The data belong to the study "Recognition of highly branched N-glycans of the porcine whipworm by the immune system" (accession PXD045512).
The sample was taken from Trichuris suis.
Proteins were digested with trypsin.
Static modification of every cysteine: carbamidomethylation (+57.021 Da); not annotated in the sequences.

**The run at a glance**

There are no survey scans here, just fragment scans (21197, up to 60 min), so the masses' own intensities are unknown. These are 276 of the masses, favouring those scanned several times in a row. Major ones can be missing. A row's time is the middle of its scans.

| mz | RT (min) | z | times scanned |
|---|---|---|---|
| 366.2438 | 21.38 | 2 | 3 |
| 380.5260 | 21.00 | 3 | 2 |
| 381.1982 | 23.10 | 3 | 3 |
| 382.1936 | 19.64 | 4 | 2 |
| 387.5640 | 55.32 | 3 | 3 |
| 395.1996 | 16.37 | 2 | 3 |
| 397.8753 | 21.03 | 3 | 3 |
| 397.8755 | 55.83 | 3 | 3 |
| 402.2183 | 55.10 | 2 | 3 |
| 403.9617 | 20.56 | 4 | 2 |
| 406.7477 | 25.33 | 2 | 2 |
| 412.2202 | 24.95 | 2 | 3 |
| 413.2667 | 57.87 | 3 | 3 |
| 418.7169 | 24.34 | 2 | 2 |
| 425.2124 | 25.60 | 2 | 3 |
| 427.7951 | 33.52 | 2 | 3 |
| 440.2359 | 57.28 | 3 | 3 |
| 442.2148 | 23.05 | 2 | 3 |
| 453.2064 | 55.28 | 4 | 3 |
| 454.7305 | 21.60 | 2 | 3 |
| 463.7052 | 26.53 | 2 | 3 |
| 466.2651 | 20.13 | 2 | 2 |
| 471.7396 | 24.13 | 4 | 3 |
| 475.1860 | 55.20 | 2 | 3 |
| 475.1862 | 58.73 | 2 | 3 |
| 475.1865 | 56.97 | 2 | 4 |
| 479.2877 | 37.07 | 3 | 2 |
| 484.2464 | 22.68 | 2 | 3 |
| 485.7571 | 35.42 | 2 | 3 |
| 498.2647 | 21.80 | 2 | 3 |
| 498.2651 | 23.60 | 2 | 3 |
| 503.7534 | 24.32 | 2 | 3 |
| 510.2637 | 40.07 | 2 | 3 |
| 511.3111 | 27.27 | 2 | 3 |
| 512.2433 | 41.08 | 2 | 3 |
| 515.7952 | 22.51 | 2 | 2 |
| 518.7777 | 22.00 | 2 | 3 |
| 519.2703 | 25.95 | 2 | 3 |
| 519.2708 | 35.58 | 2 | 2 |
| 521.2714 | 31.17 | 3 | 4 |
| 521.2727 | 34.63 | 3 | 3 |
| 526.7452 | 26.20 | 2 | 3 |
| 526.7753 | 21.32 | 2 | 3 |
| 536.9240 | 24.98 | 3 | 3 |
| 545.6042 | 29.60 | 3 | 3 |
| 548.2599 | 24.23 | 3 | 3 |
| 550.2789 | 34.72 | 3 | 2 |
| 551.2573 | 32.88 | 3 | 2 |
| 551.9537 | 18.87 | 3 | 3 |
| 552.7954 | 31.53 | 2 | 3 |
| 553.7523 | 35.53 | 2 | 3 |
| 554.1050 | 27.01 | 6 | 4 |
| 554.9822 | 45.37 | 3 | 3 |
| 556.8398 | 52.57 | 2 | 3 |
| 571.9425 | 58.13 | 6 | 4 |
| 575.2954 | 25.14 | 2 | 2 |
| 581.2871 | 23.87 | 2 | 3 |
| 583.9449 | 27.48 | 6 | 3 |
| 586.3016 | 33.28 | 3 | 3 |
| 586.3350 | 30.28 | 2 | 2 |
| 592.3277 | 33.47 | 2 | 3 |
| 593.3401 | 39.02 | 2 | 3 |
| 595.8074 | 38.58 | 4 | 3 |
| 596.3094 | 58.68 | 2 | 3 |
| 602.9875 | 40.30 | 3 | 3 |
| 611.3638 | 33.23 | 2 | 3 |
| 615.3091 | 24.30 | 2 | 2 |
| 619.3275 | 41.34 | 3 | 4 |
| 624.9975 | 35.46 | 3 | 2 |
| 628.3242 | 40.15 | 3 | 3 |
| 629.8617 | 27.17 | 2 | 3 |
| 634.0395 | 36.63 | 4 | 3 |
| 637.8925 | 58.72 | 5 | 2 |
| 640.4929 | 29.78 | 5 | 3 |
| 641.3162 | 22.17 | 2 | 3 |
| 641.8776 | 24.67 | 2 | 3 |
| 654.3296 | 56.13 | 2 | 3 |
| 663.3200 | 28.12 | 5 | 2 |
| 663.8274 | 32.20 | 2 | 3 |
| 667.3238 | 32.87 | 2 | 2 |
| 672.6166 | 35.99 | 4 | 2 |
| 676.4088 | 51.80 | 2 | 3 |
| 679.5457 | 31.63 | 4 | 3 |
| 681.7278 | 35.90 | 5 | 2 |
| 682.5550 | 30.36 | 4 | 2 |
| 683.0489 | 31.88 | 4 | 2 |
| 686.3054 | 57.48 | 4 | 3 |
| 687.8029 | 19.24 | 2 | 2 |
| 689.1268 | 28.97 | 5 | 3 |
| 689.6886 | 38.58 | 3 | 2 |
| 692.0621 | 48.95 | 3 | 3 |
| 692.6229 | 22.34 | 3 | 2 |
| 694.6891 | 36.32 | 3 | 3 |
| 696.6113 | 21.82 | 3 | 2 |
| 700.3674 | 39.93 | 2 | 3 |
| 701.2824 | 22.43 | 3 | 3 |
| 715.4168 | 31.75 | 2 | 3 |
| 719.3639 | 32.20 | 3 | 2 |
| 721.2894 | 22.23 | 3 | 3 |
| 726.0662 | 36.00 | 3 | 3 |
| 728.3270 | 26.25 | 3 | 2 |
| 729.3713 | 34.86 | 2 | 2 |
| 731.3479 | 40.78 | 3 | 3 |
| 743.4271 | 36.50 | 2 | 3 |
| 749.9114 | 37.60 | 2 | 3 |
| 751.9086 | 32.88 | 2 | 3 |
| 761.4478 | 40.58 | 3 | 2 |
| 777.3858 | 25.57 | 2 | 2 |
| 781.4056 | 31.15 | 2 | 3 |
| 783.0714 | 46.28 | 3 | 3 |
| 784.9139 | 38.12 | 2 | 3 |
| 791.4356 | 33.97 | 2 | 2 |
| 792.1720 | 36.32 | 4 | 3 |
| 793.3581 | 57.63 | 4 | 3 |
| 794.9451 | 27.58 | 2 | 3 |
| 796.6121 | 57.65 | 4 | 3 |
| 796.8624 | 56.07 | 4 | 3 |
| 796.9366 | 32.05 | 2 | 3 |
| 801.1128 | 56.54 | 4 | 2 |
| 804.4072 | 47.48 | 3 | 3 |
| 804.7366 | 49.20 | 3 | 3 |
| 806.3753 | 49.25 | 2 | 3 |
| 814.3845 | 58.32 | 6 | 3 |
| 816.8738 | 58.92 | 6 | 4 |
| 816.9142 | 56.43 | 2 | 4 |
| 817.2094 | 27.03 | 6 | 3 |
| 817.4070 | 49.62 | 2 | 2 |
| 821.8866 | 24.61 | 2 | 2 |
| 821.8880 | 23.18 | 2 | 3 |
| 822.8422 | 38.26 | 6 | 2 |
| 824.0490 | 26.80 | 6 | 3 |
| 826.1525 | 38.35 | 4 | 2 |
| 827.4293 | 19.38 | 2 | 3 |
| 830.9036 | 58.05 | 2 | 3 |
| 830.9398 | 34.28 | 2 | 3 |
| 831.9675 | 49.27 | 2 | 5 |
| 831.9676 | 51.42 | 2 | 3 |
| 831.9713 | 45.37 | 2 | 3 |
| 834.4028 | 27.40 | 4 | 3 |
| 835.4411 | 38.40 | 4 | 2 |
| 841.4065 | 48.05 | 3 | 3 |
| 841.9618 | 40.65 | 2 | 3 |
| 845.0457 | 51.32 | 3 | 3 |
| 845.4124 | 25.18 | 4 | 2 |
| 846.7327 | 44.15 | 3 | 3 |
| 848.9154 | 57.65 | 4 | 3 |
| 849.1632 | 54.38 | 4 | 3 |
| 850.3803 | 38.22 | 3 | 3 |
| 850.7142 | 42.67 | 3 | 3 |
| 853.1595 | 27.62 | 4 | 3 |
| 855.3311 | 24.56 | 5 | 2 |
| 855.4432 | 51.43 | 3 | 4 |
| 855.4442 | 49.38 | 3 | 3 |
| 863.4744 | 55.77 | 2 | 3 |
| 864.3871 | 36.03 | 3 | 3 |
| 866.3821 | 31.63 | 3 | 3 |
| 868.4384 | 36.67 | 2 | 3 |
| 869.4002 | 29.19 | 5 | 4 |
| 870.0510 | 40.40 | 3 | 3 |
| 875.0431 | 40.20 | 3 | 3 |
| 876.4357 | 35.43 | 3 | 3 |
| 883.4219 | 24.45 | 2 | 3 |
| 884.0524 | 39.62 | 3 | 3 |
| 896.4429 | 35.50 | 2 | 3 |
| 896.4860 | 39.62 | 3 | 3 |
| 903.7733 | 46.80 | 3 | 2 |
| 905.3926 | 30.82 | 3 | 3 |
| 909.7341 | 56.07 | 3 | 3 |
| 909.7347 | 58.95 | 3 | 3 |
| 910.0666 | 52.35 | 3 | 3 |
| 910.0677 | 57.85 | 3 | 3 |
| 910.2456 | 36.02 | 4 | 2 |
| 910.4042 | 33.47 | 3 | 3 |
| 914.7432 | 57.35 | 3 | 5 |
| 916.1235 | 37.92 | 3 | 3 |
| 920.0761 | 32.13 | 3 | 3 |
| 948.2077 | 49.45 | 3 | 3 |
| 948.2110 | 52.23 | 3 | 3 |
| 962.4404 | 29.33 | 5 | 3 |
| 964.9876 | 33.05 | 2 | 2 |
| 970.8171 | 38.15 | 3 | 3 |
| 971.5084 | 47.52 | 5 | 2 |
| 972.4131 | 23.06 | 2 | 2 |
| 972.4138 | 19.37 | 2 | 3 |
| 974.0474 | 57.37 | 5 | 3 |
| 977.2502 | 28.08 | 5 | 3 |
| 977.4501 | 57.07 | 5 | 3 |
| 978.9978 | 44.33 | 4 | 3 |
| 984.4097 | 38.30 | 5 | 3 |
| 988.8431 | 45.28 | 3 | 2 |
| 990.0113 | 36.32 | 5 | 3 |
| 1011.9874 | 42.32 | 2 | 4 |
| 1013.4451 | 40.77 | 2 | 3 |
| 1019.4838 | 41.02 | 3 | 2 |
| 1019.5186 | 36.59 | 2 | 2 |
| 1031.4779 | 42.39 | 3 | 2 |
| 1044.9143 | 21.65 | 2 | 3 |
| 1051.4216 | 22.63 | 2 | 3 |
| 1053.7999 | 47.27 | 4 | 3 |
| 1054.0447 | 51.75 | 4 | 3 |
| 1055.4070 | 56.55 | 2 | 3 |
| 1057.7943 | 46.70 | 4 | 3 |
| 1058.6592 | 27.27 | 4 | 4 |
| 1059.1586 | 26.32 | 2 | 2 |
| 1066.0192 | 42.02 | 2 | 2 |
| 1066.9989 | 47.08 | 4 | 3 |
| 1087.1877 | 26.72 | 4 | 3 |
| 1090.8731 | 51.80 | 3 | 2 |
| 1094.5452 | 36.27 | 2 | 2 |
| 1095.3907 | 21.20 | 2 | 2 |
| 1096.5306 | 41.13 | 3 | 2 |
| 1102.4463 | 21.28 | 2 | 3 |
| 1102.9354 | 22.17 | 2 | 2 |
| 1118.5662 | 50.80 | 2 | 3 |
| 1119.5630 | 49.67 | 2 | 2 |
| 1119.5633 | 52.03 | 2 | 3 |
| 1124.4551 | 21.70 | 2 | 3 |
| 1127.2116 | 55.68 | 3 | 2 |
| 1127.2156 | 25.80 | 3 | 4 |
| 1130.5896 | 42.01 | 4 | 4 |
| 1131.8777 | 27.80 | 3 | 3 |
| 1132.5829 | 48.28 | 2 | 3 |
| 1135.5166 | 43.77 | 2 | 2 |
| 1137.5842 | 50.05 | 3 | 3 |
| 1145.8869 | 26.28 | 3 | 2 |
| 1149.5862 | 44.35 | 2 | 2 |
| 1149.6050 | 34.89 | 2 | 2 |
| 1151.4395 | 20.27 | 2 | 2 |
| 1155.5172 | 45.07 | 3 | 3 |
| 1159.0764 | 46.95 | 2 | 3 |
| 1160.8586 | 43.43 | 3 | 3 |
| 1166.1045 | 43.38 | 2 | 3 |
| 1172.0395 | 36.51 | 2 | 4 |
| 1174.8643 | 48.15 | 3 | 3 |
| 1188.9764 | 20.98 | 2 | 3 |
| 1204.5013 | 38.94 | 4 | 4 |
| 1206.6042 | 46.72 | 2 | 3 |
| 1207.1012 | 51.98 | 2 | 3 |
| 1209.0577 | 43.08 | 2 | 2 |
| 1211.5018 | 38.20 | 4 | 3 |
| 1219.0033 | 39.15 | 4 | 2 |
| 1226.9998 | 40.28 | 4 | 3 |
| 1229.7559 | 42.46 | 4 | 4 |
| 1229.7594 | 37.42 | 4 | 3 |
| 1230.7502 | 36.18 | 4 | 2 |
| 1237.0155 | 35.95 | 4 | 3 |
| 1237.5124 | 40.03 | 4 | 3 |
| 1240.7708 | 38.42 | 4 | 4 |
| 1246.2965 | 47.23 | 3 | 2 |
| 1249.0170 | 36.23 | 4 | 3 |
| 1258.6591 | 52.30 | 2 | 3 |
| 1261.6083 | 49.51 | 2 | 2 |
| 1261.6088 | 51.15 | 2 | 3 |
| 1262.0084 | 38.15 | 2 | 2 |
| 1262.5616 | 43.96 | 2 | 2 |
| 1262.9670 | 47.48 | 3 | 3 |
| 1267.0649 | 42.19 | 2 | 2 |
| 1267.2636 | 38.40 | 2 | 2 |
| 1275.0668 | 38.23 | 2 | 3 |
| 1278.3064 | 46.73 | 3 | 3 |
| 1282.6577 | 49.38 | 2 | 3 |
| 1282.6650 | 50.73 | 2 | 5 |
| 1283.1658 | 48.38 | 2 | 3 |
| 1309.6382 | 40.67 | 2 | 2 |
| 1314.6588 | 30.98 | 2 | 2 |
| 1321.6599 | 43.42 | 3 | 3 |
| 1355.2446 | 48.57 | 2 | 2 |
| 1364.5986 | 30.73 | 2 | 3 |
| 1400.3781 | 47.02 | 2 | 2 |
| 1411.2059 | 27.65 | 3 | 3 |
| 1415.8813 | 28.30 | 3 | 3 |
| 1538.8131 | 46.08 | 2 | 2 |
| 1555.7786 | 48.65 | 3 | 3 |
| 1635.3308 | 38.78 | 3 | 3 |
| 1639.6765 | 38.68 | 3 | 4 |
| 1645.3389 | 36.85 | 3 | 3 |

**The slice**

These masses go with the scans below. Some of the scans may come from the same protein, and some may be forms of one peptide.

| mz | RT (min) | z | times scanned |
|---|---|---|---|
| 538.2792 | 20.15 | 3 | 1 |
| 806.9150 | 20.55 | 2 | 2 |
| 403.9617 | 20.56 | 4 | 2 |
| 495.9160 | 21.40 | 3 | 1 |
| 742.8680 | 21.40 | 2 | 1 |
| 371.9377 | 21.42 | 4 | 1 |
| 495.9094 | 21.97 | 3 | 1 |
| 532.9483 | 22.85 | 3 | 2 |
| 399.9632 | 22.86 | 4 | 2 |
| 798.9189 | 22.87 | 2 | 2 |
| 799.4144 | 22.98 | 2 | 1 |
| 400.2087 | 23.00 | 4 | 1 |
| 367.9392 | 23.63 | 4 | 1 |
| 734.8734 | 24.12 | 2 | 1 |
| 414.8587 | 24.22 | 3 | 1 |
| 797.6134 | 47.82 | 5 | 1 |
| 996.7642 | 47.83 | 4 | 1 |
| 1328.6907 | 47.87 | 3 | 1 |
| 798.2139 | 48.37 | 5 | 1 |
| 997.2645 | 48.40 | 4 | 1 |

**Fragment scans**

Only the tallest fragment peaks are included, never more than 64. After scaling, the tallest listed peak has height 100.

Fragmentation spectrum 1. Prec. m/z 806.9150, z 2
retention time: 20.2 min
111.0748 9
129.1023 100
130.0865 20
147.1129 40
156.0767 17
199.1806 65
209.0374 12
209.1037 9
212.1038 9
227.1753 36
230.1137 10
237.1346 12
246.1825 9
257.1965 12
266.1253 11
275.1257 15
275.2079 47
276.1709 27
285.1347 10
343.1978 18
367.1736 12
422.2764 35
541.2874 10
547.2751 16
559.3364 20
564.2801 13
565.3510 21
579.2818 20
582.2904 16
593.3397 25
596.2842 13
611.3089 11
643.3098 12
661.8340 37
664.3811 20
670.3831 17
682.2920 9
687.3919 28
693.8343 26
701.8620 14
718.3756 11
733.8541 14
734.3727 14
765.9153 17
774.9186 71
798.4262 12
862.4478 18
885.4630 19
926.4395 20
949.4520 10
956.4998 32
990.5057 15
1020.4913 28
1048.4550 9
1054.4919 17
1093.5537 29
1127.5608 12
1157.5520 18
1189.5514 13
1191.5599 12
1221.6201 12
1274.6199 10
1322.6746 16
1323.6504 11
Fragment annotation:
- 129.10: y1-H2O
- 130.09: y1-NH3
- 147.11: y1
- 199.18: a2
- 209.10: internal AH
- 212.10: internal TGA-H2O
- 227.18: b2
- 230.11: internal TGA
- 257.20: y2-H2O
- 266.13: internal QH
- 275.21: y2
- 276.17: internal FK
- 285.13: internal HF
- 343.20: internal LTGA
- 367.17: internal TGAH
- 422.28: y3
- 541.29: internal QHFK
- 559.34: y4
- 579.28: y9++
- 593.34: b6
- 596.28: b11++
- 611.31: y11-CH4SO++
- 643.31: y11++
- 661.83: y12-CH4SO++
- 664.38: b7
- 687.39: y5
- 693.83: y12++
- 774.92: precursor-CH4SO++
- 862.45: b9-CH4SO
- 885.46: y7-CH4SO
- 926.44: b9
- 949.45: y7
- 956.50: y8-CH4SO
- 990.51: b10-CH4SO
- 1020.49: y8
- 1054.49: b10
- 1093.55: y9-CH4SO
- 1127.56: b11-CH4SO
- 1157.55: y9
- 1191.56: b11
- 1221.62: y11-CH4SO
- 1274.62: b12-CH4SO
Proposed peptide: LLTGAHAM(ox)DQHFKK
Probability: 0.99

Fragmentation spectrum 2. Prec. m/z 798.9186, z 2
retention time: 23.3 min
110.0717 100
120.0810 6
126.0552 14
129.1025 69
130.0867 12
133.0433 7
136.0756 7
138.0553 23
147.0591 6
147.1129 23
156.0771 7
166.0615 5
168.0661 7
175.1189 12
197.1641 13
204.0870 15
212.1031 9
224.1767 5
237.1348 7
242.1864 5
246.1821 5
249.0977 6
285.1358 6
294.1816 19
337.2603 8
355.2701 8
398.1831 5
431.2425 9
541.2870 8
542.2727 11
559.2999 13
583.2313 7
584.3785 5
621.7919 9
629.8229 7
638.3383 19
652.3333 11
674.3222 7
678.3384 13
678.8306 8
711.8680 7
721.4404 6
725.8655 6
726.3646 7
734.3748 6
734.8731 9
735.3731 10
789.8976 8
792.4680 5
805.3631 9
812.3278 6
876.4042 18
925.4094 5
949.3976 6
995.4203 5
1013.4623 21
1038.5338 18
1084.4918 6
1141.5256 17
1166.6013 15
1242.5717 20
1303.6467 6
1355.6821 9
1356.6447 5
Fragment annotation:
- 110.07: immonium H
- 120.08: immonium F
- 129.10: y1-H2O
- 130.09: y1-NH3
- 147.11: y1
- 224.18: b2-H2O
- 242.19: b2
- 285.14: internal HF
- 294.18: y2
- 337.26: b3-H2O
- 355.27: b3
- 431.24: y3
- 541.29: y4-H2O
- 542.27: y4-NH3
- 559.30: y4
- 584.38: b6
- 621.79: y11++
- 652.33: b12++
- 674.32: y5
- 678.34: y12++
- 721.44: b7
- 725.87: b13++
- 726.36: y13-NH3++
- 734.87: y13++
- 735.37: y13++ 13C
- 792.47: b8
- 805.36: y6
- 876.40: y7
- 1013.46: y8
- 1038.53: b10
- 1084.49: y9
- 1141.53: y10
- 1166.60: b11
- 1242.57: y11
- 1303.65: b12
Proposed peptide: KLLTGAHAMDQHFK
Probability: 0.99

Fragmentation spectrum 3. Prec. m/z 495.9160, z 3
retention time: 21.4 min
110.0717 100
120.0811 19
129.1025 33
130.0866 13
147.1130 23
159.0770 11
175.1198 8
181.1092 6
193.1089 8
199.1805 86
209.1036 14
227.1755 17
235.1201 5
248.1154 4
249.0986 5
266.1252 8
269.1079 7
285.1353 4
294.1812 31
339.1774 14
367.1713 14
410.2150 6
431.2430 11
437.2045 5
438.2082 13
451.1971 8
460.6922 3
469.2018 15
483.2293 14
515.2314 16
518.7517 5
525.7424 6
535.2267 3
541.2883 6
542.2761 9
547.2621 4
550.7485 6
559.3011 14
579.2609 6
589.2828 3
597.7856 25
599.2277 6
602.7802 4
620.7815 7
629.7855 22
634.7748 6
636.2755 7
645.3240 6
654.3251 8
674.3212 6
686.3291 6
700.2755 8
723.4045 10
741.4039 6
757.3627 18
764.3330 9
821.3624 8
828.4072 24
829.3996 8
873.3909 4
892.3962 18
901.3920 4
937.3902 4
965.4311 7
Fragment annotation:
- 110.07: immonium H
- 120.08: immonium F
- 129.10: y1-H2O
- 130.09: y1-NH3
- 147.11: y1
- 159.08: internal TG
- 181.11: internal AH-CO
- 199.18: a2
- 209.10: internal AH
- 227.18: b2
- 266.13: internal QH
- 285.14: internal HF
- 294.18: y2
- 367.17: internal TGAH
- 431.24: y3
- 515.23: y8++
- 518.75: b10-H2O++
- 541.29: y4-H2O
- 542.28: y4-NH3
- 547.26: y10-CH4SO++
- 550.75: y9++
- 559.30: y4
- 579.26: y10++
- 597.79: y11-CH4SO++
- 620.78: y11-H2O++
- 629.79: y11++
- 654.33: y12-CH4SO++
- 674.32: y5
- 686.33: y12++
- 757.36: y6-CH4SO
- 821.36: y6
- 892.40: y7
Proposed peptide: LLTGAHAM(ox)DQHFK via the M+1 peak
Probability: 0.99

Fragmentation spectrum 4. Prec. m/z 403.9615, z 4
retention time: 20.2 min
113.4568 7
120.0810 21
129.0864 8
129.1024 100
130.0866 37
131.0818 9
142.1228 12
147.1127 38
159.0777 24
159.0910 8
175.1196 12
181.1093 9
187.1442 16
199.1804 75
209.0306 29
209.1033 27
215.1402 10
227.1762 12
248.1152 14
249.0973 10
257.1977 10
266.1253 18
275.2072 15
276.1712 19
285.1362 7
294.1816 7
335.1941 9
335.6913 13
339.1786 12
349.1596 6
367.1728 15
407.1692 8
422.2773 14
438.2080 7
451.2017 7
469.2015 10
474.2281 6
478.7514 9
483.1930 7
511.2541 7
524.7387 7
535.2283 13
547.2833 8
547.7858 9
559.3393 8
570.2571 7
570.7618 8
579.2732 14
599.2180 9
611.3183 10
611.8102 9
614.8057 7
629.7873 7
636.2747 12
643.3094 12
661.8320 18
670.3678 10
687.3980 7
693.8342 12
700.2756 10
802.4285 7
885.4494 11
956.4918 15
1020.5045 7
The same neutral mass as scan 1, at another charge and at about the same time. Shared peaks include that scan's y2, y3, y4, y5, y8, y9++, y11++ and y12++.
Fragment annotation:
- 120.08: immonium F
- 129.10: y1-H2O
- 130.09: y1-NH3
- 147.11: y1
- 199.18: a2
- 227.18: b2
- 257.20: y2-H2O
- 266.13: internal GAH
- 275.21: y2
- 335.69: y5-NH3++
- 367.17: internal TGAH
- 422.28: y3
- 547.28: y9-CH4SO++
- 547.79: y9-CH4SO++ 13C
- 559.34: y4
- 570.76: y9-NH3++
- 579.27: y9++
- 614.81: y10++
- 643.31: y11++
- 661.83: y12-CH4SO++
- 670.37: y5-NH3
- 687.40: y5
- 693.83: y12++
- 802.43: y6
- 956.49: y8-CH4SO
- 1020.50: y8
Proposed peptide: LLTGAHAM(ox)DQHFKK
Probability: 0.99

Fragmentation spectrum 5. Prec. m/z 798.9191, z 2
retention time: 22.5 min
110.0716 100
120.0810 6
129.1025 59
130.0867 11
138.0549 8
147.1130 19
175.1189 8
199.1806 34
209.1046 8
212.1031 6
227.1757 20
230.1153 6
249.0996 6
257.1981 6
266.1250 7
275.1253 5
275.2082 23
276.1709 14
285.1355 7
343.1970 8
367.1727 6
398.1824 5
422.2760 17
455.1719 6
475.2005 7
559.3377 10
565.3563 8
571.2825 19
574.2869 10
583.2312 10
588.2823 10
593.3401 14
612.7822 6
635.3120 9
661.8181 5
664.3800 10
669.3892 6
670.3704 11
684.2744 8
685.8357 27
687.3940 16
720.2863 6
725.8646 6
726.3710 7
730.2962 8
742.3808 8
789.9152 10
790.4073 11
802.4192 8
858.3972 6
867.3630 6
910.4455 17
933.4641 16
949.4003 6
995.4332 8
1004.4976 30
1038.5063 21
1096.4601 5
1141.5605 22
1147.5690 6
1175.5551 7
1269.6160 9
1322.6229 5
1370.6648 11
Against scan 1, the neutral mass is about 15.99 Da lighter. The peaks in common include scan 1's b2, b6, b7, y1, y2, y3, y4 and y5. Shifted by that mass, divided by the ion's charge: scan 1's b9 to 910.45, b10 to 1038.51, b11 to 1175.56, b11++ to 588.28, y7 to 933.46.
Fragment annotation:
- 110.07: immonium H
- 120.08: immonium F
- 129.10: y1-H2O
- 130.09: y1-NH3
- 147.11: y1
- 199.18: a2
- 209.10: internal AH
- 212.10: internal TGA-H2O
- 227.18: b2
- 230.12: internal TGA
- 257.20: y2-H2O
- 266.13: internal QH
- 275.21: y2
- 276.17: internal FK
- 285.14: internal HF
- 343.20: internal LTGA
- 367.17: internal TGAH
- 422.28: y3
- 455.17: internal HAMD
- 559.34: y4
- 571.28: y9++
- 588.28: b11++
- 593.34: b6
- 635.31: y11++
- 661.82: b12++
- 664.38: b7
- 670.37: y5-NH3
- 685.84: y12++
- 687.39: y5
- 725.86: b13++
- 726.37: b13++ 13C
- 742.38: y13++
- 789.92: precursor-H2O++
- 790.41: precursor-NH3++
- 802.42: y6
- 910.45: b9
- 933.46: y7
- 1004.50: y8
- 1038.51: b10
- 1141.56: y9
- 1147.57: a11
- 1175.56: b11
- 1269.62: y11
- 1322.62: b12
- 1370.66: y12
Proposed peptide: LLTGAHAMDQHFKK
Probability: 0.99

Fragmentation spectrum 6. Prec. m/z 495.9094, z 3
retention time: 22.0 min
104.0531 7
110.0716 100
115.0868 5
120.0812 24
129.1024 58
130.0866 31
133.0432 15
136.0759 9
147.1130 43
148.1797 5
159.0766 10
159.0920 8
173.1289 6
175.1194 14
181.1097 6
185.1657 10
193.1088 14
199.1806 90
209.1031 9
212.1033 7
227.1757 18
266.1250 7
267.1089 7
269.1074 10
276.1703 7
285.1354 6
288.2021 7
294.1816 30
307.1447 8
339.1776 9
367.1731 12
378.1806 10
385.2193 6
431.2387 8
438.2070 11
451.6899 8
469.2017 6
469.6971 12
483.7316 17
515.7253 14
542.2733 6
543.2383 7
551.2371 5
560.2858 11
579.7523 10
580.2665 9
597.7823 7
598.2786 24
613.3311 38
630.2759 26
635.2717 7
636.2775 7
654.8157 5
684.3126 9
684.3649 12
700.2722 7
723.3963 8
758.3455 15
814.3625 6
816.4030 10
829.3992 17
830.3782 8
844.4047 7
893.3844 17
Against scan 1, the neutral mass is about 127.11 Da lighter. Shared peaks include that scan's b2 and y1. Shifted by that mass, divided by the ion's charge: scan 1's y5 to 560.29 (y4 here), y8 to 893.38 (y7 here), y9++ to 515.73 (y8++ here), y11++ to 579.75 (y10++ here), y12++ to 630.28 (y11++ here).
Fragment annotation:
- 104.05: immonium M
- 110.07: immonium H
- 120.08: immonium F
- 129.10: y1-H2O
- 130.09: y1-NH3
- 147.11: y1
- 159.08: internal TG
- 181.11: internal AH-CO
- 199.18: a2
- 209.10: internal AH
- 227.18: b2
- 266.13: internal GAH
- 267.11: internal Q(deam)H
- 276.17: y2-H2O
- 285.14: internal HF
- 294.18: y2
- 367.17: internal TGAH
- 431.24: y3
- 515.73: y8++
- 542.27: y4-H2O
- 551.24: y9++
- 560.29: y4
- 579.75: y10++
- 598.28: y11-CH4SO++
- 630.28: y11++
- 758.35: y6-CH4SO
- 893.38: y7
Proposed peptide: LLTGAHAM(ox)DQ(deam)HFK
Probability: 0.98

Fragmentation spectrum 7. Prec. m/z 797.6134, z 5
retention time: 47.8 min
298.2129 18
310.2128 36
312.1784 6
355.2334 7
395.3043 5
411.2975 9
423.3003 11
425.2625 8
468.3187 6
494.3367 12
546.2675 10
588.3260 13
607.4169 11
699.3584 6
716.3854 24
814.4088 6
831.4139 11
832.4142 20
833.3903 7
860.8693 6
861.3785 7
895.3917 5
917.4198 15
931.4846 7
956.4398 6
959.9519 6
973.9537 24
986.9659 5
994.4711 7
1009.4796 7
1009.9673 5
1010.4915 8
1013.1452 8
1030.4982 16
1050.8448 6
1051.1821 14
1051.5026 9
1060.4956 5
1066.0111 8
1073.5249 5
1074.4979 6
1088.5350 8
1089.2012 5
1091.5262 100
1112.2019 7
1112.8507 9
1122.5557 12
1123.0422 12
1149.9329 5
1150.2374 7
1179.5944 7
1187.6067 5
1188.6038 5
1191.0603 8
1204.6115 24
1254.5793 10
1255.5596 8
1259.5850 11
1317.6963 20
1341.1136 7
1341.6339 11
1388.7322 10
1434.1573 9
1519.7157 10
Fragment annotation:
- 298.21: internal ILA
- 310.21: internal IPV
- 312.18: y2
- 355.23: internal ALIG
- 411.30: internal ILAL
- 425.26: y3
- 494.34: internal PVILA
- 546.27: y8++
- 588.33: y4
- 607.42: internal PVILAL
- 699.36: y5-NH3
- 716.39: y5
- 831.41: y6
- 956.44: y22+++
- 986.97: y16++
- 994.47: y7
- 1013.15: y24+++
- 1050.84: y25+++
- 1051.18: y25+++ 13C
- 1051.50: y17-H2O++
- 1060.50: y17++
- 1073.52: y8-H2O
- 1074.50: y8-NH3
- 1088.54: y26+++
- 1091.53: y8
- 1112.20: y27+++
- 1179.59: b20++
- 1187.61: y29+++
- 1191.06: y19++
- 1204.61: y9
- 1259.59: y20++
- 1317.70: y10
- 1341.11: y21++
- 1388.73: y11
- 1434.16: y22++
Proposed peptide: NIPVILALIGIWYHNFFGCETHALLPYDQYLHR
Probability: 0.99

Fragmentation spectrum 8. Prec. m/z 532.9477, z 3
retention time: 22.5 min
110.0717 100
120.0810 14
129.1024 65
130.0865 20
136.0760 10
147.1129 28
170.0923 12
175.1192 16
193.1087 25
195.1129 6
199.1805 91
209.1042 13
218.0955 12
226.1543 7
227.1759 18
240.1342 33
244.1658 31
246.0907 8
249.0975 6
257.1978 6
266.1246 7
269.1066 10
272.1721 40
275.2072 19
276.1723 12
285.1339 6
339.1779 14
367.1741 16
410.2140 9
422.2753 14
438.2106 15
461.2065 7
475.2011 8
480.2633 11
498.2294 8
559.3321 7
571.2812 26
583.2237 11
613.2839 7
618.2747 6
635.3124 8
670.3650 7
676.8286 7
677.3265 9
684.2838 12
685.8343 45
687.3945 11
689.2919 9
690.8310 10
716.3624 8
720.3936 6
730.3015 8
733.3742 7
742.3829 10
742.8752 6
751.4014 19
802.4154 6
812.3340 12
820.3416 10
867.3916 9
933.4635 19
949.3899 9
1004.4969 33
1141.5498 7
Same neutral mass as scan 5, at another charge and at about the same time. Shared peaks include scan 5's y6, y7, y8, y9, y9++, y11++, y12++ and y13++.
Fragment annotation:
- 110.07: immonium H
- 120.08: immonium F
- 129.10: y1-H2O
- 130.09: y1-NH3
- 147.11: y1
- 199.18: a2
- 209.10: internal AH
- 227.18: b2
- 257.20: y2-H2O
- 266.12: internal QH
- 275.21: y2
- 276.17: internal FK
- 285.13: internal HF
- 367.17: internal TGAH
- 422.28: y3
- 559.33: y4
- 571.28: y9++
- 635.31: y11++
- 670.37: y5-NH3
- 676.83: y12-H2O++
- 677.33: y12-NH3++
- 685.83: y12++
- 687.39: y5
- 733.37: y13-H2O++
- 742.38: y13++
- 802.42: y6
- 933.46: y7
- 1004.50: y8
- 1141.55: y9
Proposed peptide: LLTGAHAMDQHFKK
Probability: 0.99

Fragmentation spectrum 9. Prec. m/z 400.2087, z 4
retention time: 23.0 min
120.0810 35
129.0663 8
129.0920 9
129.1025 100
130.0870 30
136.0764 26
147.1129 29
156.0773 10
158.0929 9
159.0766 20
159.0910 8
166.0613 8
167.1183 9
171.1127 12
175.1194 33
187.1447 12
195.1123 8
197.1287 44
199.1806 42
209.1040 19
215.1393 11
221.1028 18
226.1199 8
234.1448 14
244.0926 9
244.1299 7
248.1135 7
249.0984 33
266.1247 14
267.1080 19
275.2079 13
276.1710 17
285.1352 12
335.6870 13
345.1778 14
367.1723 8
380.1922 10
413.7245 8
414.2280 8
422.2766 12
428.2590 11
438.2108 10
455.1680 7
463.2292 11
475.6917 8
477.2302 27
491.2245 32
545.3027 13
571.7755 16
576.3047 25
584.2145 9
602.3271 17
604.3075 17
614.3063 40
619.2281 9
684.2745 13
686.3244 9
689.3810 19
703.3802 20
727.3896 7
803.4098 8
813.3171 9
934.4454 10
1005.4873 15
Compared with scan 5, this peptide measures about 0.98 Da heavier. Shared peaks include that scan's y1, y2 and y3. Shifted by that mass, divided by the ion's charge: that scan's y6 to 803.41, y7 to 934.45, y8 to 1005.49, y9++ to 571.78, y12++ to 686.32.
Fragment annotation:
- 120.08: immonium F
- 129.10: y1-H2O
- 130.09: y1-NH3
- 147.11: y1
- 199.18: a2
- 266.12: internal GAH
- 275.21: y2
- 367.17: internal TGAH
- 422.28: y3
- 455.17: internal HAMD
- 571.78: y9++
- 686.32: y12++
- 803.41: y6
- 934.45: y7
- 1005.49: y8
Proposed peptide: LLTGAHAMDQ(deam)HFKK
Probability: 0.95

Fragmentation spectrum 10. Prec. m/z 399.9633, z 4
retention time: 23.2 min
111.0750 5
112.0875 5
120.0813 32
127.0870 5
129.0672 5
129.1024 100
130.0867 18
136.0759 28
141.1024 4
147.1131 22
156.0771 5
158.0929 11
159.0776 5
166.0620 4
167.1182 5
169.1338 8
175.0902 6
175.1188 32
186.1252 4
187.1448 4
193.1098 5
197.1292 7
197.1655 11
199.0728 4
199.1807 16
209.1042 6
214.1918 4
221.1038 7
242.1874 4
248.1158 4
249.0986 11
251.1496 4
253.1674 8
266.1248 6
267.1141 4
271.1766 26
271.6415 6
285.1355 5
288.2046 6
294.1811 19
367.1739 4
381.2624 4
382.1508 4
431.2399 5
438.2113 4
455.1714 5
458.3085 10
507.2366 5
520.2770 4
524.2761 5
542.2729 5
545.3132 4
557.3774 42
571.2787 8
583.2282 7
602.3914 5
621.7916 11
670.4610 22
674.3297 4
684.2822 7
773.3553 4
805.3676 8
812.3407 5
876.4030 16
Same neutral mass as scan 2, in a different charge state and at about the same time. Shared peaks include that scan's b2, y1, y2, y3, y5, y6, y7 and y11++.
Fragment annotation:
- 120.08: immonium F
- 129.10: y1-H2O
- 130.09: y1-NH3
- 147.11: y1
- 169.13: b3-H2O++
- 214.19: a2
- 242.19: b2
- 266.12: internal GAH
- 271.64: y4-NH3++
- 294.18: y2
- 367.17: internal TGAH
- 431.24: y3
- 455.17: internal HAMD
- 507.24: y8++
- 542.27: y4-NH3
- 621.79: y11++
- 674.33: y5
- 805.37: y6
- 876.40: y7
Proposed peptide: KLLTGAHAMDQHFK
Probability: 0.99

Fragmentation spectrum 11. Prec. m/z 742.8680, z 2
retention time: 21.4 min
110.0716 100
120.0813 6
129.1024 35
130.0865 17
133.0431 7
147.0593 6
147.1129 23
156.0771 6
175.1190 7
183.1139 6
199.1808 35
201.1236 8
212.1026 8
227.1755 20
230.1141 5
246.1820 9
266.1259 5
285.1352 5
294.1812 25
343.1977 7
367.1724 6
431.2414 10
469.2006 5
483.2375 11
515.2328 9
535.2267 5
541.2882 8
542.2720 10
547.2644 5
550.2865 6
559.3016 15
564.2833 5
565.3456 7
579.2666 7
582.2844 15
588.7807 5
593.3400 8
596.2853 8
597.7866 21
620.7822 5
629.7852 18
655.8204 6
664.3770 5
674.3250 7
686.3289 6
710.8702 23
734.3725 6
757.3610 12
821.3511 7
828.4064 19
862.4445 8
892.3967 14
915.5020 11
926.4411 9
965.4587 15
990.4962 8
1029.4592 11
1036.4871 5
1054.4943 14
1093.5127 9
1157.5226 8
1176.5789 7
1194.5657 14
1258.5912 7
Against scan 6, this peptide measures about 0.98 Da lighter. The peaks in common include scan 6's b2, y1, y2 and y3. Moved by the same mass, divided by the ion's charge: that scan's y4 to 559.30, y7 to 892.40, y8++ to 515.23, y10++ to 579.27, y11++ to 629.79.
Fragment annotation:
- 110.07: immonium H
- 120.08: immonium F
- 129.10: y1-H2O
- 130.09: y1-NH3
- 147.11: y1
- 199.18: a2
- 212.10: internal TGA-H2O
- 227.18: b2
- 230.11: internal TGA
- 266.13: internal QH
- 285.14: internal HF
- 294.18: y2
- 343.20: internal LTGA
- 367.17: internal TGAH
- 431.24: y3
- 515.23: y8++
- 541.29: y4-H2O
- 542.27: y4-NH3
- 547.26: y10-CH4SO++
- 559.30: y4
- 565.35: a6
- 579.27: y10++
- 593.34: b6
- 596.29: b11++
- 597.79: y11-CH4SO++
- 620.78: y11-H2O++
- 629.79: y11++
- 664.38: b7
- 674.33: y5
- 686.33: y12++
- 710.87: precursor-CH4SO++
- 757.36: y6-CH4SO
- 862.44: b9-CH4SO
- 892.40: y7
- 926.44: b9
- 965.46: y8-CH4SO
- 990.50: b10-CH4SO
- 1029.46: y8
- 1036.49: b10-H2O
- 1054.49: b10
- 1093.51: y10-CH4SO
- 1157.52: y10
- 1194.57: y11-CH4SO
Proposed peptide: LLTGAHAM(ox)DQHFK
Probability: 0.99

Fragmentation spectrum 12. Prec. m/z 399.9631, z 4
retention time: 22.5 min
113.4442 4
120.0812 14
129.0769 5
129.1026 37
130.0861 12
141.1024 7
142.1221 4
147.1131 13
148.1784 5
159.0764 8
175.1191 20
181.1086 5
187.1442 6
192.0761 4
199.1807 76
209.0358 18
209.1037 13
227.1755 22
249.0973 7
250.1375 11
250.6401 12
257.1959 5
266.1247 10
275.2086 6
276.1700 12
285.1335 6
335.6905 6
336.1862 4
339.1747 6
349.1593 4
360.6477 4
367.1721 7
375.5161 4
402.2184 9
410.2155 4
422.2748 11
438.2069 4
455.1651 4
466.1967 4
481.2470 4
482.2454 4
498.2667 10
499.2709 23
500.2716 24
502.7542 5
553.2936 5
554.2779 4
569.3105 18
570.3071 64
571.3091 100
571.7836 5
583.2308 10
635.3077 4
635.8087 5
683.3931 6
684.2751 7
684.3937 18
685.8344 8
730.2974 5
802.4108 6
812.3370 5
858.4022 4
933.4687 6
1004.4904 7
The same neutral mass as scan 5, in a different charge state and at about the same time. Shared peaks include that scan's y1, y2, y3, y6, y7, y8, y11++ and y12++.
Fragment annotation:
- 120.08: immonium F
- 129.10: y1-H2O
- 130.09: y1-NH3
- 147.11: y1
- 199.18: a2
- 227.18: b2
- 257.20: y2-H2O
- 266.12: internal GAH
- 275.21: y2
- 335.69: y5-NH3++
- 367.17: internal TGAH
- 422.27: y3
- 502.75: y8++
- 635.31: y11++
- 635.81: y11++ 13C
- 685.83: y12++
- 802.41: y6
- 933.47: y7
- 1004.49: y8
Proposed peptide: LLTGAHAMDQHFKK
Probability: 0.99

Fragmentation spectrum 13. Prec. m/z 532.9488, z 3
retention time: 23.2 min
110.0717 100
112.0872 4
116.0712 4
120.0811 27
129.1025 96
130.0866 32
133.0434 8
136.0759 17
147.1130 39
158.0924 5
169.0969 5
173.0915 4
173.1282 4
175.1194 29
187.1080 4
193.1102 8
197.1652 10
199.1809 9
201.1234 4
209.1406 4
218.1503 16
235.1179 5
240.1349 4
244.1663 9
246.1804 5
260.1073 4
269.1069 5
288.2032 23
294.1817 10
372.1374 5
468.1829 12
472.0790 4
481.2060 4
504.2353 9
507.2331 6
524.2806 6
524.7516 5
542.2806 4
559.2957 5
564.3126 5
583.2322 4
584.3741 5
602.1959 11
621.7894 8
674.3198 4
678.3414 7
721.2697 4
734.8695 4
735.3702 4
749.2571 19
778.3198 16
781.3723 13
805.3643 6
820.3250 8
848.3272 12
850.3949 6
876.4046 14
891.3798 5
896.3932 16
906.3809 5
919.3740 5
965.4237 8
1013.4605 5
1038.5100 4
Same neutral mass as scan 10, in a different charge state and at about the same time. Recurring here: that scan's y1, y2, y5, y6, y7, y8++ and y11++.
Fragment annotation:
- 110.07: immonium H
- 120.08: immonium F
- 129.10: y1-H2O
- 130.09: y1-NH3
- 147.11: y1
- 294.18: y2
- 507.23: y8++
- 542.28: y4-NH3
- 559.30: y4
- 584.37: b6
- 621.79: y11++
- 674.32: y5
- 678.34: y12++
- 734.87: y13++
- 735.37: y13++ 13C
- 805.36: y6
- 876.40: y7
- 1013.46: y8
Proposed peptide: KLLTGAHAMDQHFK
Probability: 0.99

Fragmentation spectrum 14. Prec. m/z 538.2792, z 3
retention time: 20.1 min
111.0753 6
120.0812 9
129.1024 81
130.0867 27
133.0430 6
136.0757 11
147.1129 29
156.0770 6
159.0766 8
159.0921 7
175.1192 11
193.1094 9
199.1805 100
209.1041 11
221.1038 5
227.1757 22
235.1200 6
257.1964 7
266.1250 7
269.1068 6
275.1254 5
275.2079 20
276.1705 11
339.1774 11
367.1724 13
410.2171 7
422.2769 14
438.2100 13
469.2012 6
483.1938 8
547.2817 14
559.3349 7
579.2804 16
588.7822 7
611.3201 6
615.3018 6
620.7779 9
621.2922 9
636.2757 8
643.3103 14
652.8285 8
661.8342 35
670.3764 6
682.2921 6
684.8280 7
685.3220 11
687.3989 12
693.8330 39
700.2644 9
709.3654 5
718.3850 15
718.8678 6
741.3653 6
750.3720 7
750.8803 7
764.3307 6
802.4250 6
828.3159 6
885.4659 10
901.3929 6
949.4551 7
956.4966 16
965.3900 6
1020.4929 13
Same neutral mass as scan 1, in a different charge state and at about the same time. Recurring here: that scan's y3, y4, y5, y7, y8, y9++, y11++ and y12++.
Fragment annotation:
- 120.08: immonium F
- 129.10: y1-H2O
- 130.09: y1-NH3
- 147.11: y1
- 159.08: internal TG
- 199.18: a2
- 209.10: internal AH
- 227.18: b2
- 257.20: y2-H2O
- 266.13: internal QH
- 275.21: y2
- 276.17: internal FK
- 367.17: internal TGAH
- 422.28: y3
- 547.28: y9-CH4SO++
- 559.33: y4
- 579.28: y9++
- 643.31: y11++
- 661.83: y12-CH4SO++
- 684.83: y12-H2O++
- 685.32: y12-NH3++
- 687.40: y5
- 693.83: y12++
- 741.37: y13-H2O++
- 750.37: y13++
- 750.88: y13++ 13C
- 802.43: y6
- 949.46: y7
- 956.50: y8-CH4SO
- 1020.49: y8
Proposed peptide: LLTGAHAM(ox)DQHFKK
Probability: 0.99

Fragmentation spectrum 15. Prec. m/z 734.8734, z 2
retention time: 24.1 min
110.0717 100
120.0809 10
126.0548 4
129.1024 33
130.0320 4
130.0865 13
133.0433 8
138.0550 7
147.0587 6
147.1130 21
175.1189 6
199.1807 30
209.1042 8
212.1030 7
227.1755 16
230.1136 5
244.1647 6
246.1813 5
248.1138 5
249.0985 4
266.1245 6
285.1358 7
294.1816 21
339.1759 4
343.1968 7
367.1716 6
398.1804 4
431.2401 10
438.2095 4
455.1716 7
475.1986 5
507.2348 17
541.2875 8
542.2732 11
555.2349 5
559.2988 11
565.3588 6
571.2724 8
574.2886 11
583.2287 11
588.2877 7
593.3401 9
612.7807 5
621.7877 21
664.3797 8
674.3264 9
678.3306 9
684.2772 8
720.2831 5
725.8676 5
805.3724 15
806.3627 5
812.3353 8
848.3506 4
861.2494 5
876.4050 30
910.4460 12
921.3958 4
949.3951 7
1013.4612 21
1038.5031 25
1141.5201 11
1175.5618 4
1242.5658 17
Compared with scan 11, this peptide measures about 15.99 Da lighter. Recurring here: scan 11's b2, b6, b7, y1, y2, y3, y4 and y5. Shifted by that mass, divided by the ion's charge: scan 11's b9 to 910.45, b10 to 1038.50, b11++ to 588.29, y7 to 876.41, y8 to 1013.46.
Fragment annotation:
- 110.07: immonium H
- 120.08: immonium F
- 129.10: y1-H2O
- 130.09: y1-NH3
- 147.11: y1
- 199.18: a2
- 209.10: internal AH
- 212.10: internal TGA-H2O
- 227.18: b2
- 230.11: internal TGA
- 266.12: internal QH
- 285.14: internal HF
- 294.18: y2
- 343.20: internal LTGA
- 367.17: internal TGAH
- 431.24: y3
- 455.17: internal HAMD
- 507.23: y8++
- 541.29: y4-H2O
- 542.27: y4-NH3
- 559.30: y4
- 588.29: b11++
- 593.34: b6
- 612.78: y11-H2O++
- 621.79: y11++
- 664.38: b7
- 674.33: y5
- 678.33: y12++
- 725.87: precursor-H2O++
- 805.37: y6
- 876.41: y7
- 910.45: b9
- 1013.46: y8
- 1038.50: b10
- 1141.52: y10
- 1175.56: b11
- 1242.57: y11
Proposed peptide: LLTGAHAMDQHFK
Probability: 0.99

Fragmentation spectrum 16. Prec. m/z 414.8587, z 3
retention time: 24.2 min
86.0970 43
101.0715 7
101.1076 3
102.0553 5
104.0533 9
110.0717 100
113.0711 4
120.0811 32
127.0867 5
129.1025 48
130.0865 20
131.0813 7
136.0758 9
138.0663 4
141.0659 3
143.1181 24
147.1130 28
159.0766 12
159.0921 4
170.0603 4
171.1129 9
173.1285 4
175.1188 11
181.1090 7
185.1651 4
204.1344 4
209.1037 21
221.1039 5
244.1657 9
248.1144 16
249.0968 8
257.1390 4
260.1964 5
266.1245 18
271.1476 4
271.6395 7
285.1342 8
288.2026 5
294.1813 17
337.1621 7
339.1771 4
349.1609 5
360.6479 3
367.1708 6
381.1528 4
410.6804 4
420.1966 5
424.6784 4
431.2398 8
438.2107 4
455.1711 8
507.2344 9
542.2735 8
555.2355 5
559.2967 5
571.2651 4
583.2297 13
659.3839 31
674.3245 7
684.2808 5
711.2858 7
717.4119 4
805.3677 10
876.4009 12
Compared with scan 15, the neutral mass is about 226.18 Da lighter. The peaks in common include scan 15's y1, y2, y3, y4, y5, y6, y7 and y8++. Moved by the same mass: scan 15's b6 to 367.17 (b4 here), b7 to 438.21 (b5 here), b9 to 684.28 (b7 here).
Fragment annotation:
- 101.07: immonium Q
- 101.11: immonium K
- 104.05: immonium M
- 110.07: immonium H
- 120.08: immonium F
- 129.10: y1-H2O
- 130.09: y1-NH3
- 131.08: a2
- 141.07: b2-H2O
- 147.11: y1
- 159.08: b2
- 181.11: internal AH-CO
- 209.10: internal AH
- 257.14: internal HF-CO
- 266.12: internal QH
- 271.64: y4-NH3++
- 285.13: internal HF
- 294.18: y2
- 337.16: internal GAHA
- 339.18: a4
- 349.16: b4-H2O
- 367.17: b4
- 381.15: internal DQH
- 420.20: b5-H2O
- 431.24: y3
- 438.21: b5
- 455.17: internal HAMD
- 507.23: y8++
- 542.27: y4-NH3
- 559.30: y4
- 571.27: y10++
- 674.32: y5
- 684.28: b7
- 805.37: y6
- 876.40: y7
Proposed peptide: TGAHAMDQHFK
Probability: 0.99

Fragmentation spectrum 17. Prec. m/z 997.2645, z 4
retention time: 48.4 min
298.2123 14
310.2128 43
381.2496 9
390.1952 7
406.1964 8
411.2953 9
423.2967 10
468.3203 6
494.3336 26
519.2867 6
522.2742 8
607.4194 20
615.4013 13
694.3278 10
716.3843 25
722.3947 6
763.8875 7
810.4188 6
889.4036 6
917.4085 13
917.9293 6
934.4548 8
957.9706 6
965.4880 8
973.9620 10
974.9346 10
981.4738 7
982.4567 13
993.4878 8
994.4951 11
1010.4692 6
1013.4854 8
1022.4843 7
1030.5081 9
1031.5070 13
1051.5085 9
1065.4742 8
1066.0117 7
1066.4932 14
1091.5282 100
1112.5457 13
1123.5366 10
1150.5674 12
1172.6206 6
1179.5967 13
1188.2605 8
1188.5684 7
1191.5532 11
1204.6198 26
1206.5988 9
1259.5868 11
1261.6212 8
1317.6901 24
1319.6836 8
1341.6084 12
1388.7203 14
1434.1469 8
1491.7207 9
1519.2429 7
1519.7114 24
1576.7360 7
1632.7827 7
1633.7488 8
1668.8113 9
Fragment annotation:
- 298.21: internal ILA
- 310.21: internal IPV
- 411.30: internal ILAL
- 423.30: internal IPVI
- 494.33: internal PVILA
- 607.42: internal PVILAL
- 716.38: y5
- 965.49: b25+++
- 1013.49: y24+++
- 1051.51: y17-H2O++
- 1091.53: y8
- 1112.55: y27+++
- 1191.55: y19++
- 1204.62: y9
- 1317.69: y10
- 1341.61: y21++
- 1388.72: y11
- 1519.71: y24++
- 1632.78: y26++
Proposed peptide: NIPVILALIGIWYHN(deam)FFGCETHALLPYDQYLHR via the M+1 peak
Probability: 0.85

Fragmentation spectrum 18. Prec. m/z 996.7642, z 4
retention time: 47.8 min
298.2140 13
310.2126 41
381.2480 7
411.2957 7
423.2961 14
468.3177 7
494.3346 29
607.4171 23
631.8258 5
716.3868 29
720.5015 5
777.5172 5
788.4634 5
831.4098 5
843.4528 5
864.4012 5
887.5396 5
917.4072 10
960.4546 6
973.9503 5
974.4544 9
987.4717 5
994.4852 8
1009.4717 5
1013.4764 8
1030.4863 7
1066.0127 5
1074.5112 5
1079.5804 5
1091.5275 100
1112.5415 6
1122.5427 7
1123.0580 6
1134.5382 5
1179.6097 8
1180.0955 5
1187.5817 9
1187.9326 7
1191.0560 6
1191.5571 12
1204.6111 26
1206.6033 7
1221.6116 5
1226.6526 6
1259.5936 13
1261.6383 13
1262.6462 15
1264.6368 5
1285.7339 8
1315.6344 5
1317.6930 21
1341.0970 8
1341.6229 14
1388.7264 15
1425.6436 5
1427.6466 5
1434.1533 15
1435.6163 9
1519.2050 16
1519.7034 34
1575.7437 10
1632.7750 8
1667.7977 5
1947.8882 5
Same neutral mass as scan 7, at another charge and at about the same time. Shared peaks include that scan's y9, y10, y11, y19++, y20++, y21++, y22++ and y29+++.
Fragment annotation:
- 298.21: internal ILA
- 310.21: internal IPV
- 411.30: internal ILAL
- 423.30: internal IPVI
- 494.33: internal PVILA
- 607.42: internal PVILAL
- 716.39: y5
- 831.41: y6
- 994.49: y7
- 1074.51: y8-NH3
- 1091.53: y8
- 1179.61: b20++
- 1187.58: y29+++
- 1191.06: y19++
- 1191.56: y19++ 13C
- 1204.61: y9
- 1221.61: b21-NH3++
- 1259.59: y20++
- 1317.69: y10
- 1341.10: y21++
- 1388.73: y11
- 1425.64: y22-NH3++
- 1434.15: y22++
- 1519.21: y24++
- 1519.70: y24++ 13C
- 1575.74: y25++
- 1667.80: y27++
Proposed peptide: NIPVILALIGIWYHNFFGCETHALLPYDQYLHR
Probability: 0.99

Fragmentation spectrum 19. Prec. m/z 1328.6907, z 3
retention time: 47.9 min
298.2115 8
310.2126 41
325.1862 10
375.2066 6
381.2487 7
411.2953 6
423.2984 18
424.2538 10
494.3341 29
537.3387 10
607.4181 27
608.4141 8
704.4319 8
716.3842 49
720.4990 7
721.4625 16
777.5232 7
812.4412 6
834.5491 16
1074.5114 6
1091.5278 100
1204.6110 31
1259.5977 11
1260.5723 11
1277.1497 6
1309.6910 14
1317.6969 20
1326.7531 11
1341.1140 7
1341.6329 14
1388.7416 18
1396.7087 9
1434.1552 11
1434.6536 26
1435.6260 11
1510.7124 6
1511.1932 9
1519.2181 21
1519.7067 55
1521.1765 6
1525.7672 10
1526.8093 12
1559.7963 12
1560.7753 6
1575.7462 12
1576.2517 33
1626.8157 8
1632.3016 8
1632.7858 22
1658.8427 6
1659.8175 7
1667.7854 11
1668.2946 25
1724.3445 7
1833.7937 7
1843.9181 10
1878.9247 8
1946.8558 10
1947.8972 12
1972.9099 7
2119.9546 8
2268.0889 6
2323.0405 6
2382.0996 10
The same neutral mass as scan 7, in a different charge state and at about the same time. Shared peaks include scan 7's y5, y8, y9, y10, y11, y20++, y21++ and y22++.
Fragment annotation:
- 298.21: internal ILA
- 310.21: internal IPV
- 325.19: b3
- 411.30: internal ILAL
- 423.30: internal IPVI
- 424.25: b4
- 494.33: internal PVILA
- 537.34: b5
- 607.42: internal PVILAL
- 704.43: b7-NH3
- 716.38: y5
- 721.46: b7
- 834.55: b8
- 1074.51: y8-NH3
- 1091.53: y8
- 1204.61: y9
- 1259.60: y20++
- 1317.70: y10
- 1341.11: y21++
- 1388.74: y11
- 1434.16: y22++
- 1434.65: y22++ 13C
- 1510.71: y24-NH3++
- 1519.22: y24++
- 1519.71: y24++ 13C
- 1525.77: y12
- 1575.75: y25++
- 1576.25: y25++ 13C
- 1626.82: y13
- 1632.30: y26++
- 1658.84: y27-H2O++
- 1667.79: y27++
- 1668.29: y27++ 13C
- 1724.34: y28++
- 1878.92: y31++
- 1972.91: y16
Proposed peptide: NIPVILALIGIWYHNFFGCETHALLPYDQYLHR
Probability: 0.99

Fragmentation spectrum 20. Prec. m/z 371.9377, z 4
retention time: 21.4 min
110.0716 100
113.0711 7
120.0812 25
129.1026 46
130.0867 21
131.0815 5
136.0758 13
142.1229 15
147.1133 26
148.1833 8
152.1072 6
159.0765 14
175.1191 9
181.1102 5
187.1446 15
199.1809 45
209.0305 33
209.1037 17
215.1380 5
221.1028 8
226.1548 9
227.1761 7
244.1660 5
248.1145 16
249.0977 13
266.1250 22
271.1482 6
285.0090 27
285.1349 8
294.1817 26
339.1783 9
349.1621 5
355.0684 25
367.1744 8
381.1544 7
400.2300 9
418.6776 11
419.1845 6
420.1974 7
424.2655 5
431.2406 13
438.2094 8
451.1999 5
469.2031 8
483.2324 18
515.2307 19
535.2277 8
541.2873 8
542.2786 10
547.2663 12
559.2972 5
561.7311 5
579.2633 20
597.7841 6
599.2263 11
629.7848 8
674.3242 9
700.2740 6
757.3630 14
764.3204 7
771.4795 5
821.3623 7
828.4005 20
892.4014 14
Same neutral mass as scan 11, in a different charge state and at about the same time. The peaks in common include that scan's y2, y3, y4, y5, y7, y8++, y10++ and y11++.
Fragment annotation:
- 110.07: immonium H
- 120.08: immonium F
- 129.10: y1-H2O
- 130.09: y1-NH3
- 131.08: internal TG-CO
- 147.11: y1
- 159.08: internal TG
- 181.11: internal AH-CO
- 187.14: internal LT-CO
- 199.18: a2
- 209.10: internal AH
- 215.14: internal LT
- 227.18: b2
- 266.13: internal QH
- 285.13: internal HF
- 294.18: y2
- 367.17: internal TGAH
- 381.15: internal DQH
- 420.20: y11+++
- 431.24: y3
- 483.23: y8-CH4SO++
- 515.23: y8++
- 541.29: y4-H2O
- 542.28: y4-NH3
- 547.27: y10-CH4SO++
- 559.30: y4
- 579.26: y10++
- 597.78: y11-CH4SO++
- 629.78: y11++
- 674.32: y5
- 757.36: y6-CH4SO
- 821.36: y6
- 828.40: y7-CH4SO
- 892.40: y7
Proposed peptide: LLTGAHAM(ox)DQHFK
Probability: 0.99

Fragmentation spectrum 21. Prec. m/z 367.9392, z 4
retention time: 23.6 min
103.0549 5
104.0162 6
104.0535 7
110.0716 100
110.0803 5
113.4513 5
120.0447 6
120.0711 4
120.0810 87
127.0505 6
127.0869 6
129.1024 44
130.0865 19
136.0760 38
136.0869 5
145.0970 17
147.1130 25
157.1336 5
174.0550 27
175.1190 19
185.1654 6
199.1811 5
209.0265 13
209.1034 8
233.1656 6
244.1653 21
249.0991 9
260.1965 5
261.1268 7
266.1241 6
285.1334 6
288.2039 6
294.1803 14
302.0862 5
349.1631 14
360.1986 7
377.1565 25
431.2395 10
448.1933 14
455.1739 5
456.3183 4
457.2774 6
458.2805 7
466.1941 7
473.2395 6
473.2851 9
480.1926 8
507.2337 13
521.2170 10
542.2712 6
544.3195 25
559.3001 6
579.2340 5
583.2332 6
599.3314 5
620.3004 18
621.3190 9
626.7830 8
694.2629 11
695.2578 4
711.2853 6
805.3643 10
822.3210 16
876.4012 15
The same neutral mass as scan 15, at another charge and at about the same time. Recurring here: scan 15's y1, y2, y3, y4, y6, y7 and y8++.
Fragment annotation:
- 104.05: immonium M
- 110.07: immonium H
- 120.08: immonium F
- 129.10: y1-H2O
- 130.09: y1-NH3
- 147.11: y1
- 199.18: a2
- 266.12: internal GAH
- 294.18: y2
- 431.24: y3
- 507.23: y8++
- 542.27: y4-NH3
- 559.30: y4
- 805.36: y6
- 876.40: y7
Proposed peptide: LLTGAHAMDQHFK
Probability: 0.99

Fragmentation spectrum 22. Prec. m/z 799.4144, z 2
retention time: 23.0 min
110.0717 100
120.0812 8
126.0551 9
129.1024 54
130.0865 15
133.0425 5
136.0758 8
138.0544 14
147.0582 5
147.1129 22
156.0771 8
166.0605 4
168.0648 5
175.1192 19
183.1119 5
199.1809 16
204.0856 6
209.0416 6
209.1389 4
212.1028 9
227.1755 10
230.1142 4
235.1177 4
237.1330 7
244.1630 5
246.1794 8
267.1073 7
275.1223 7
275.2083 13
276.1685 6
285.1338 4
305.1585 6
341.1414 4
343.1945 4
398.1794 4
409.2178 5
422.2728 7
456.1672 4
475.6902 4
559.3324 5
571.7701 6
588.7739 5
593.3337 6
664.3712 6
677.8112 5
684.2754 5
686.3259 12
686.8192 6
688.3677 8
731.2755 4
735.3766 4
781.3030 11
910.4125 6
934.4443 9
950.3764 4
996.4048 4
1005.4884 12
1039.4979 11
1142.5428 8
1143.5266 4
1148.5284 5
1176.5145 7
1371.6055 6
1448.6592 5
The same neutral mass as scan 9, at another charge and at about the same time. The peaks in common include scan 9's y1, y2, y3, y7, y8, y9++ and y12++.
Fragment annotation:
- 110.07: immonium H
- 120.08: immonium F
- 129.10: y1-H2O
- 130.09: y1-NH3
- 147.11: y1
- 199.18: a2
- 212.10: internal TGA-H2O
- 227.18: b2
- 230.11: internal TGA
- 267.11: internal Q(deam)H
- 275.21: y2
- 276.17: internal FK
- 285.13: internal HF
- 343.19: internal LTGA
- 422.27: y3
- 559.33: y4
- 571.77: y9++
- 588.77: b11++
- 593.33: b6
- 664.37: b7
- 677.81: y12-NH3++
- 686.33: y12++
- 688.37: y5
- 934.44: y7
- 1005.49: y8
- 1039.50: b10
- 1142.54: y9
Proposed peptide: LLTGAHAMDQ(deam)HFKK
Probability: 0.98

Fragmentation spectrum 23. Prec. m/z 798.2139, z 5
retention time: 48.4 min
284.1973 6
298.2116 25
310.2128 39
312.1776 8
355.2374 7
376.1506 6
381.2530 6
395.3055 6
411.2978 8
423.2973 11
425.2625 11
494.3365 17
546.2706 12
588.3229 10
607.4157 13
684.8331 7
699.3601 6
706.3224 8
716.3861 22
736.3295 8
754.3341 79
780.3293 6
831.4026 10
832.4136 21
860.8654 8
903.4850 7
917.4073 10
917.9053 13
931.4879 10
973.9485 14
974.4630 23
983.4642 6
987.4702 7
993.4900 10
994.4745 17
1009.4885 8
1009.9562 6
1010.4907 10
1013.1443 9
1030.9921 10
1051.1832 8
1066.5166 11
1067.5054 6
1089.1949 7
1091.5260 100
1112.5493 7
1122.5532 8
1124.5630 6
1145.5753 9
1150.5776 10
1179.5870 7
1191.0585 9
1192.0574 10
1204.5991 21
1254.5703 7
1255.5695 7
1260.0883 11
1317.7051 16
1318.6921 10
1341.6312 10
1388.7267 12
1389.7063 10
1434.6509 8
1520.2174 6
Fragment annotation:
- 284.20: internal LIG
- 298.21: internal ILA
- 310.21: internal IPV
- 312.18: y2
- 355.24: internal ALIG
- 376.15: internal PYD
- 411.30: internal ILAL
- 423.30: internal IPVI
- 425.26: y3
- 494.34: internal PVILA
- 546.27: y8++
- 588.32: y4
- 607.42: internal PVILAL
- 699.36: y5-NH3
- 716.39: y5
- 831.40: y6
- 832.41: y6 13C
- 994.47: y7
- 1051.18: y25+++
- 1091.53: y8
- 1112.55: y27+++
- 1204.60: y9
- 1260.09: y20++
- 1317.71: y10
- 1341.63: y21++
- 1388.73: y11
- 1434.65: y22++
Proposed peptide: NIPVILALIGIWYHN(deam)FFGCETHALLPYDQYLHR via the M+2 peak
Probability: 0.60
Next best: NIPVILALIGIWYHNFFGCETHALLPYDQYLHR via the M+3 peak (confidence 0.15); N(deam)IPVILALIGIWYHNFFGCETHALLPYDQYLHR via the M+2 peak (confidence 0.15)
Either deamidation, or the instrument picked a heavier isotope.

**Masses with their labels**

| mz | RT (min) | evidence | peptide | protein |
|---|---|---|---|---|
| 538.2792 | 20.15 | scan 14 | LLTGAHAM(ox)DQHFKK | Glucose-6-phosphate isomerase (A0A085M671) |
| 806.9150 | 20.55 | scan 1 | LLTGAHAM(ox)DQHFKK | Glucose-6-phosphate isomerase (A0A085M671) |
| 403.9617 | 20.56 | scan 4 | LLTGAHAM(ox)DQHFKK | Glucose-6-phosphate isomerase (A0A085M671) |
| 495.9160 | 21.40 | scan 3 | LLTGAHAM(ox)DQHFK via the M+1 peak | Glucose-6-phosphate isomerase (A0A085M671) |
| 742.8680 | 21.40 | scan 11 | LLTGAHAM(ox)DQHFK | Glucose-6-phosphate isomerase (A0A085M671) |
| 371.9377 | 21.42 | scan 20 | LLTGAHAM(ox)DQHFK | Glucose-6-phosphate isomerase (A0A085M671) |
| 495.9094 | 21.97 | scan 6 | LLTGAHAM(ox)DQ(deam)HFK | Glucose-6-phosphate isomerase (A0A085M671) |
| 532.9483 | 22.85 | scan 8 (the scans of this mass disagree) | LLTGAHAMDQHFKK | Glucose-6-phosphate isomerase (A0A085M671) |
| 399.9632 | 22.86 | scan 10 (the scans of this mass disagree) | KLLTGAHAMDQHFK | Glucose-6-phosphate isomerase (A0A085M671) |
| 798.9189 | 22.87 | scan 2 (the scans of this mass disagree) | KLLTGAHAMDQHFK | Glucose-6-phosphate isomerase (A0A085M671) |
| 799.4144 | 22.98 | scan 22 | LLTGAHAMDQ(deam)HFKK | Glucose-6-phosphate isomerase (A0A085M671) |
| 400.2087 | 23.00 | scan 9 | LLTGAHAMDQ(deam)HFKK | Glucose-6-phosphate isomerase (A0A085M671) |
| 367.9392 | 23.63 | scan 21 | LLTGAHAMDQHFK | Glucose-6-phosphate isomerase (A0A085M671) |
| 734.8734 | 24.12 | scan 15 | LLTGAHAMDQHFK | Glucose-6-phosphate isomerase (A0A085M671) |
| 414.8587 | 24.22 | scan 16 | TGAHAMDQHFK | Glucose-6-phosphate isomerase (A0A085M671) |
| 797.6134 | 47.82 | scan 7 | NIPVILALIGIWYHNFFGCETHALLPYDQYLHR | Glucose-6-phosphate isomerase (A0A085M671) |
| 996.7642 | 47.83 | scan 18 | NIPVILALIGIWYHNFFGCETHALLPYDQYLHR | Glucose-6-phosphate isomerase (A0A085M671) |
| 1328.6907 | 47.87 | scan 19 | NIPVILALIGIWYHNFFGCETHALLPYDQYLHR | Glucose-6-phosphate isomerase (A0A085M671) |
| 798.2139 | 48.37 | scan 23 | NIPVILALIGIWYHN(deam)FFGCETHALLPYDQYLHR via the M+2 peak (uncertain) | Glucose-6-phosphate isomerase (A0A085M671) |
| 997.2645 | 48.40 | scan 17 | NIPVILALIGIWYHN(deam)FFGCETHALLPYDQYLHR via the M+1 peak | Glucose-6-phosphate isomerase (A0A085M671) |

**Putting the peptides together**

- Scans 1, 2, 3, 4, 5, 6, 7, 8, 9, 10, 11, 12, 13, 14, 15, 16, 17, 18, 19, 20, 21, 22 and 23: 5 peptides of Glucose-6-phosphate isomerase (M513_06373, A0A085M671). These scans cover residues 445-459 and 465-497 of its 1108 residues.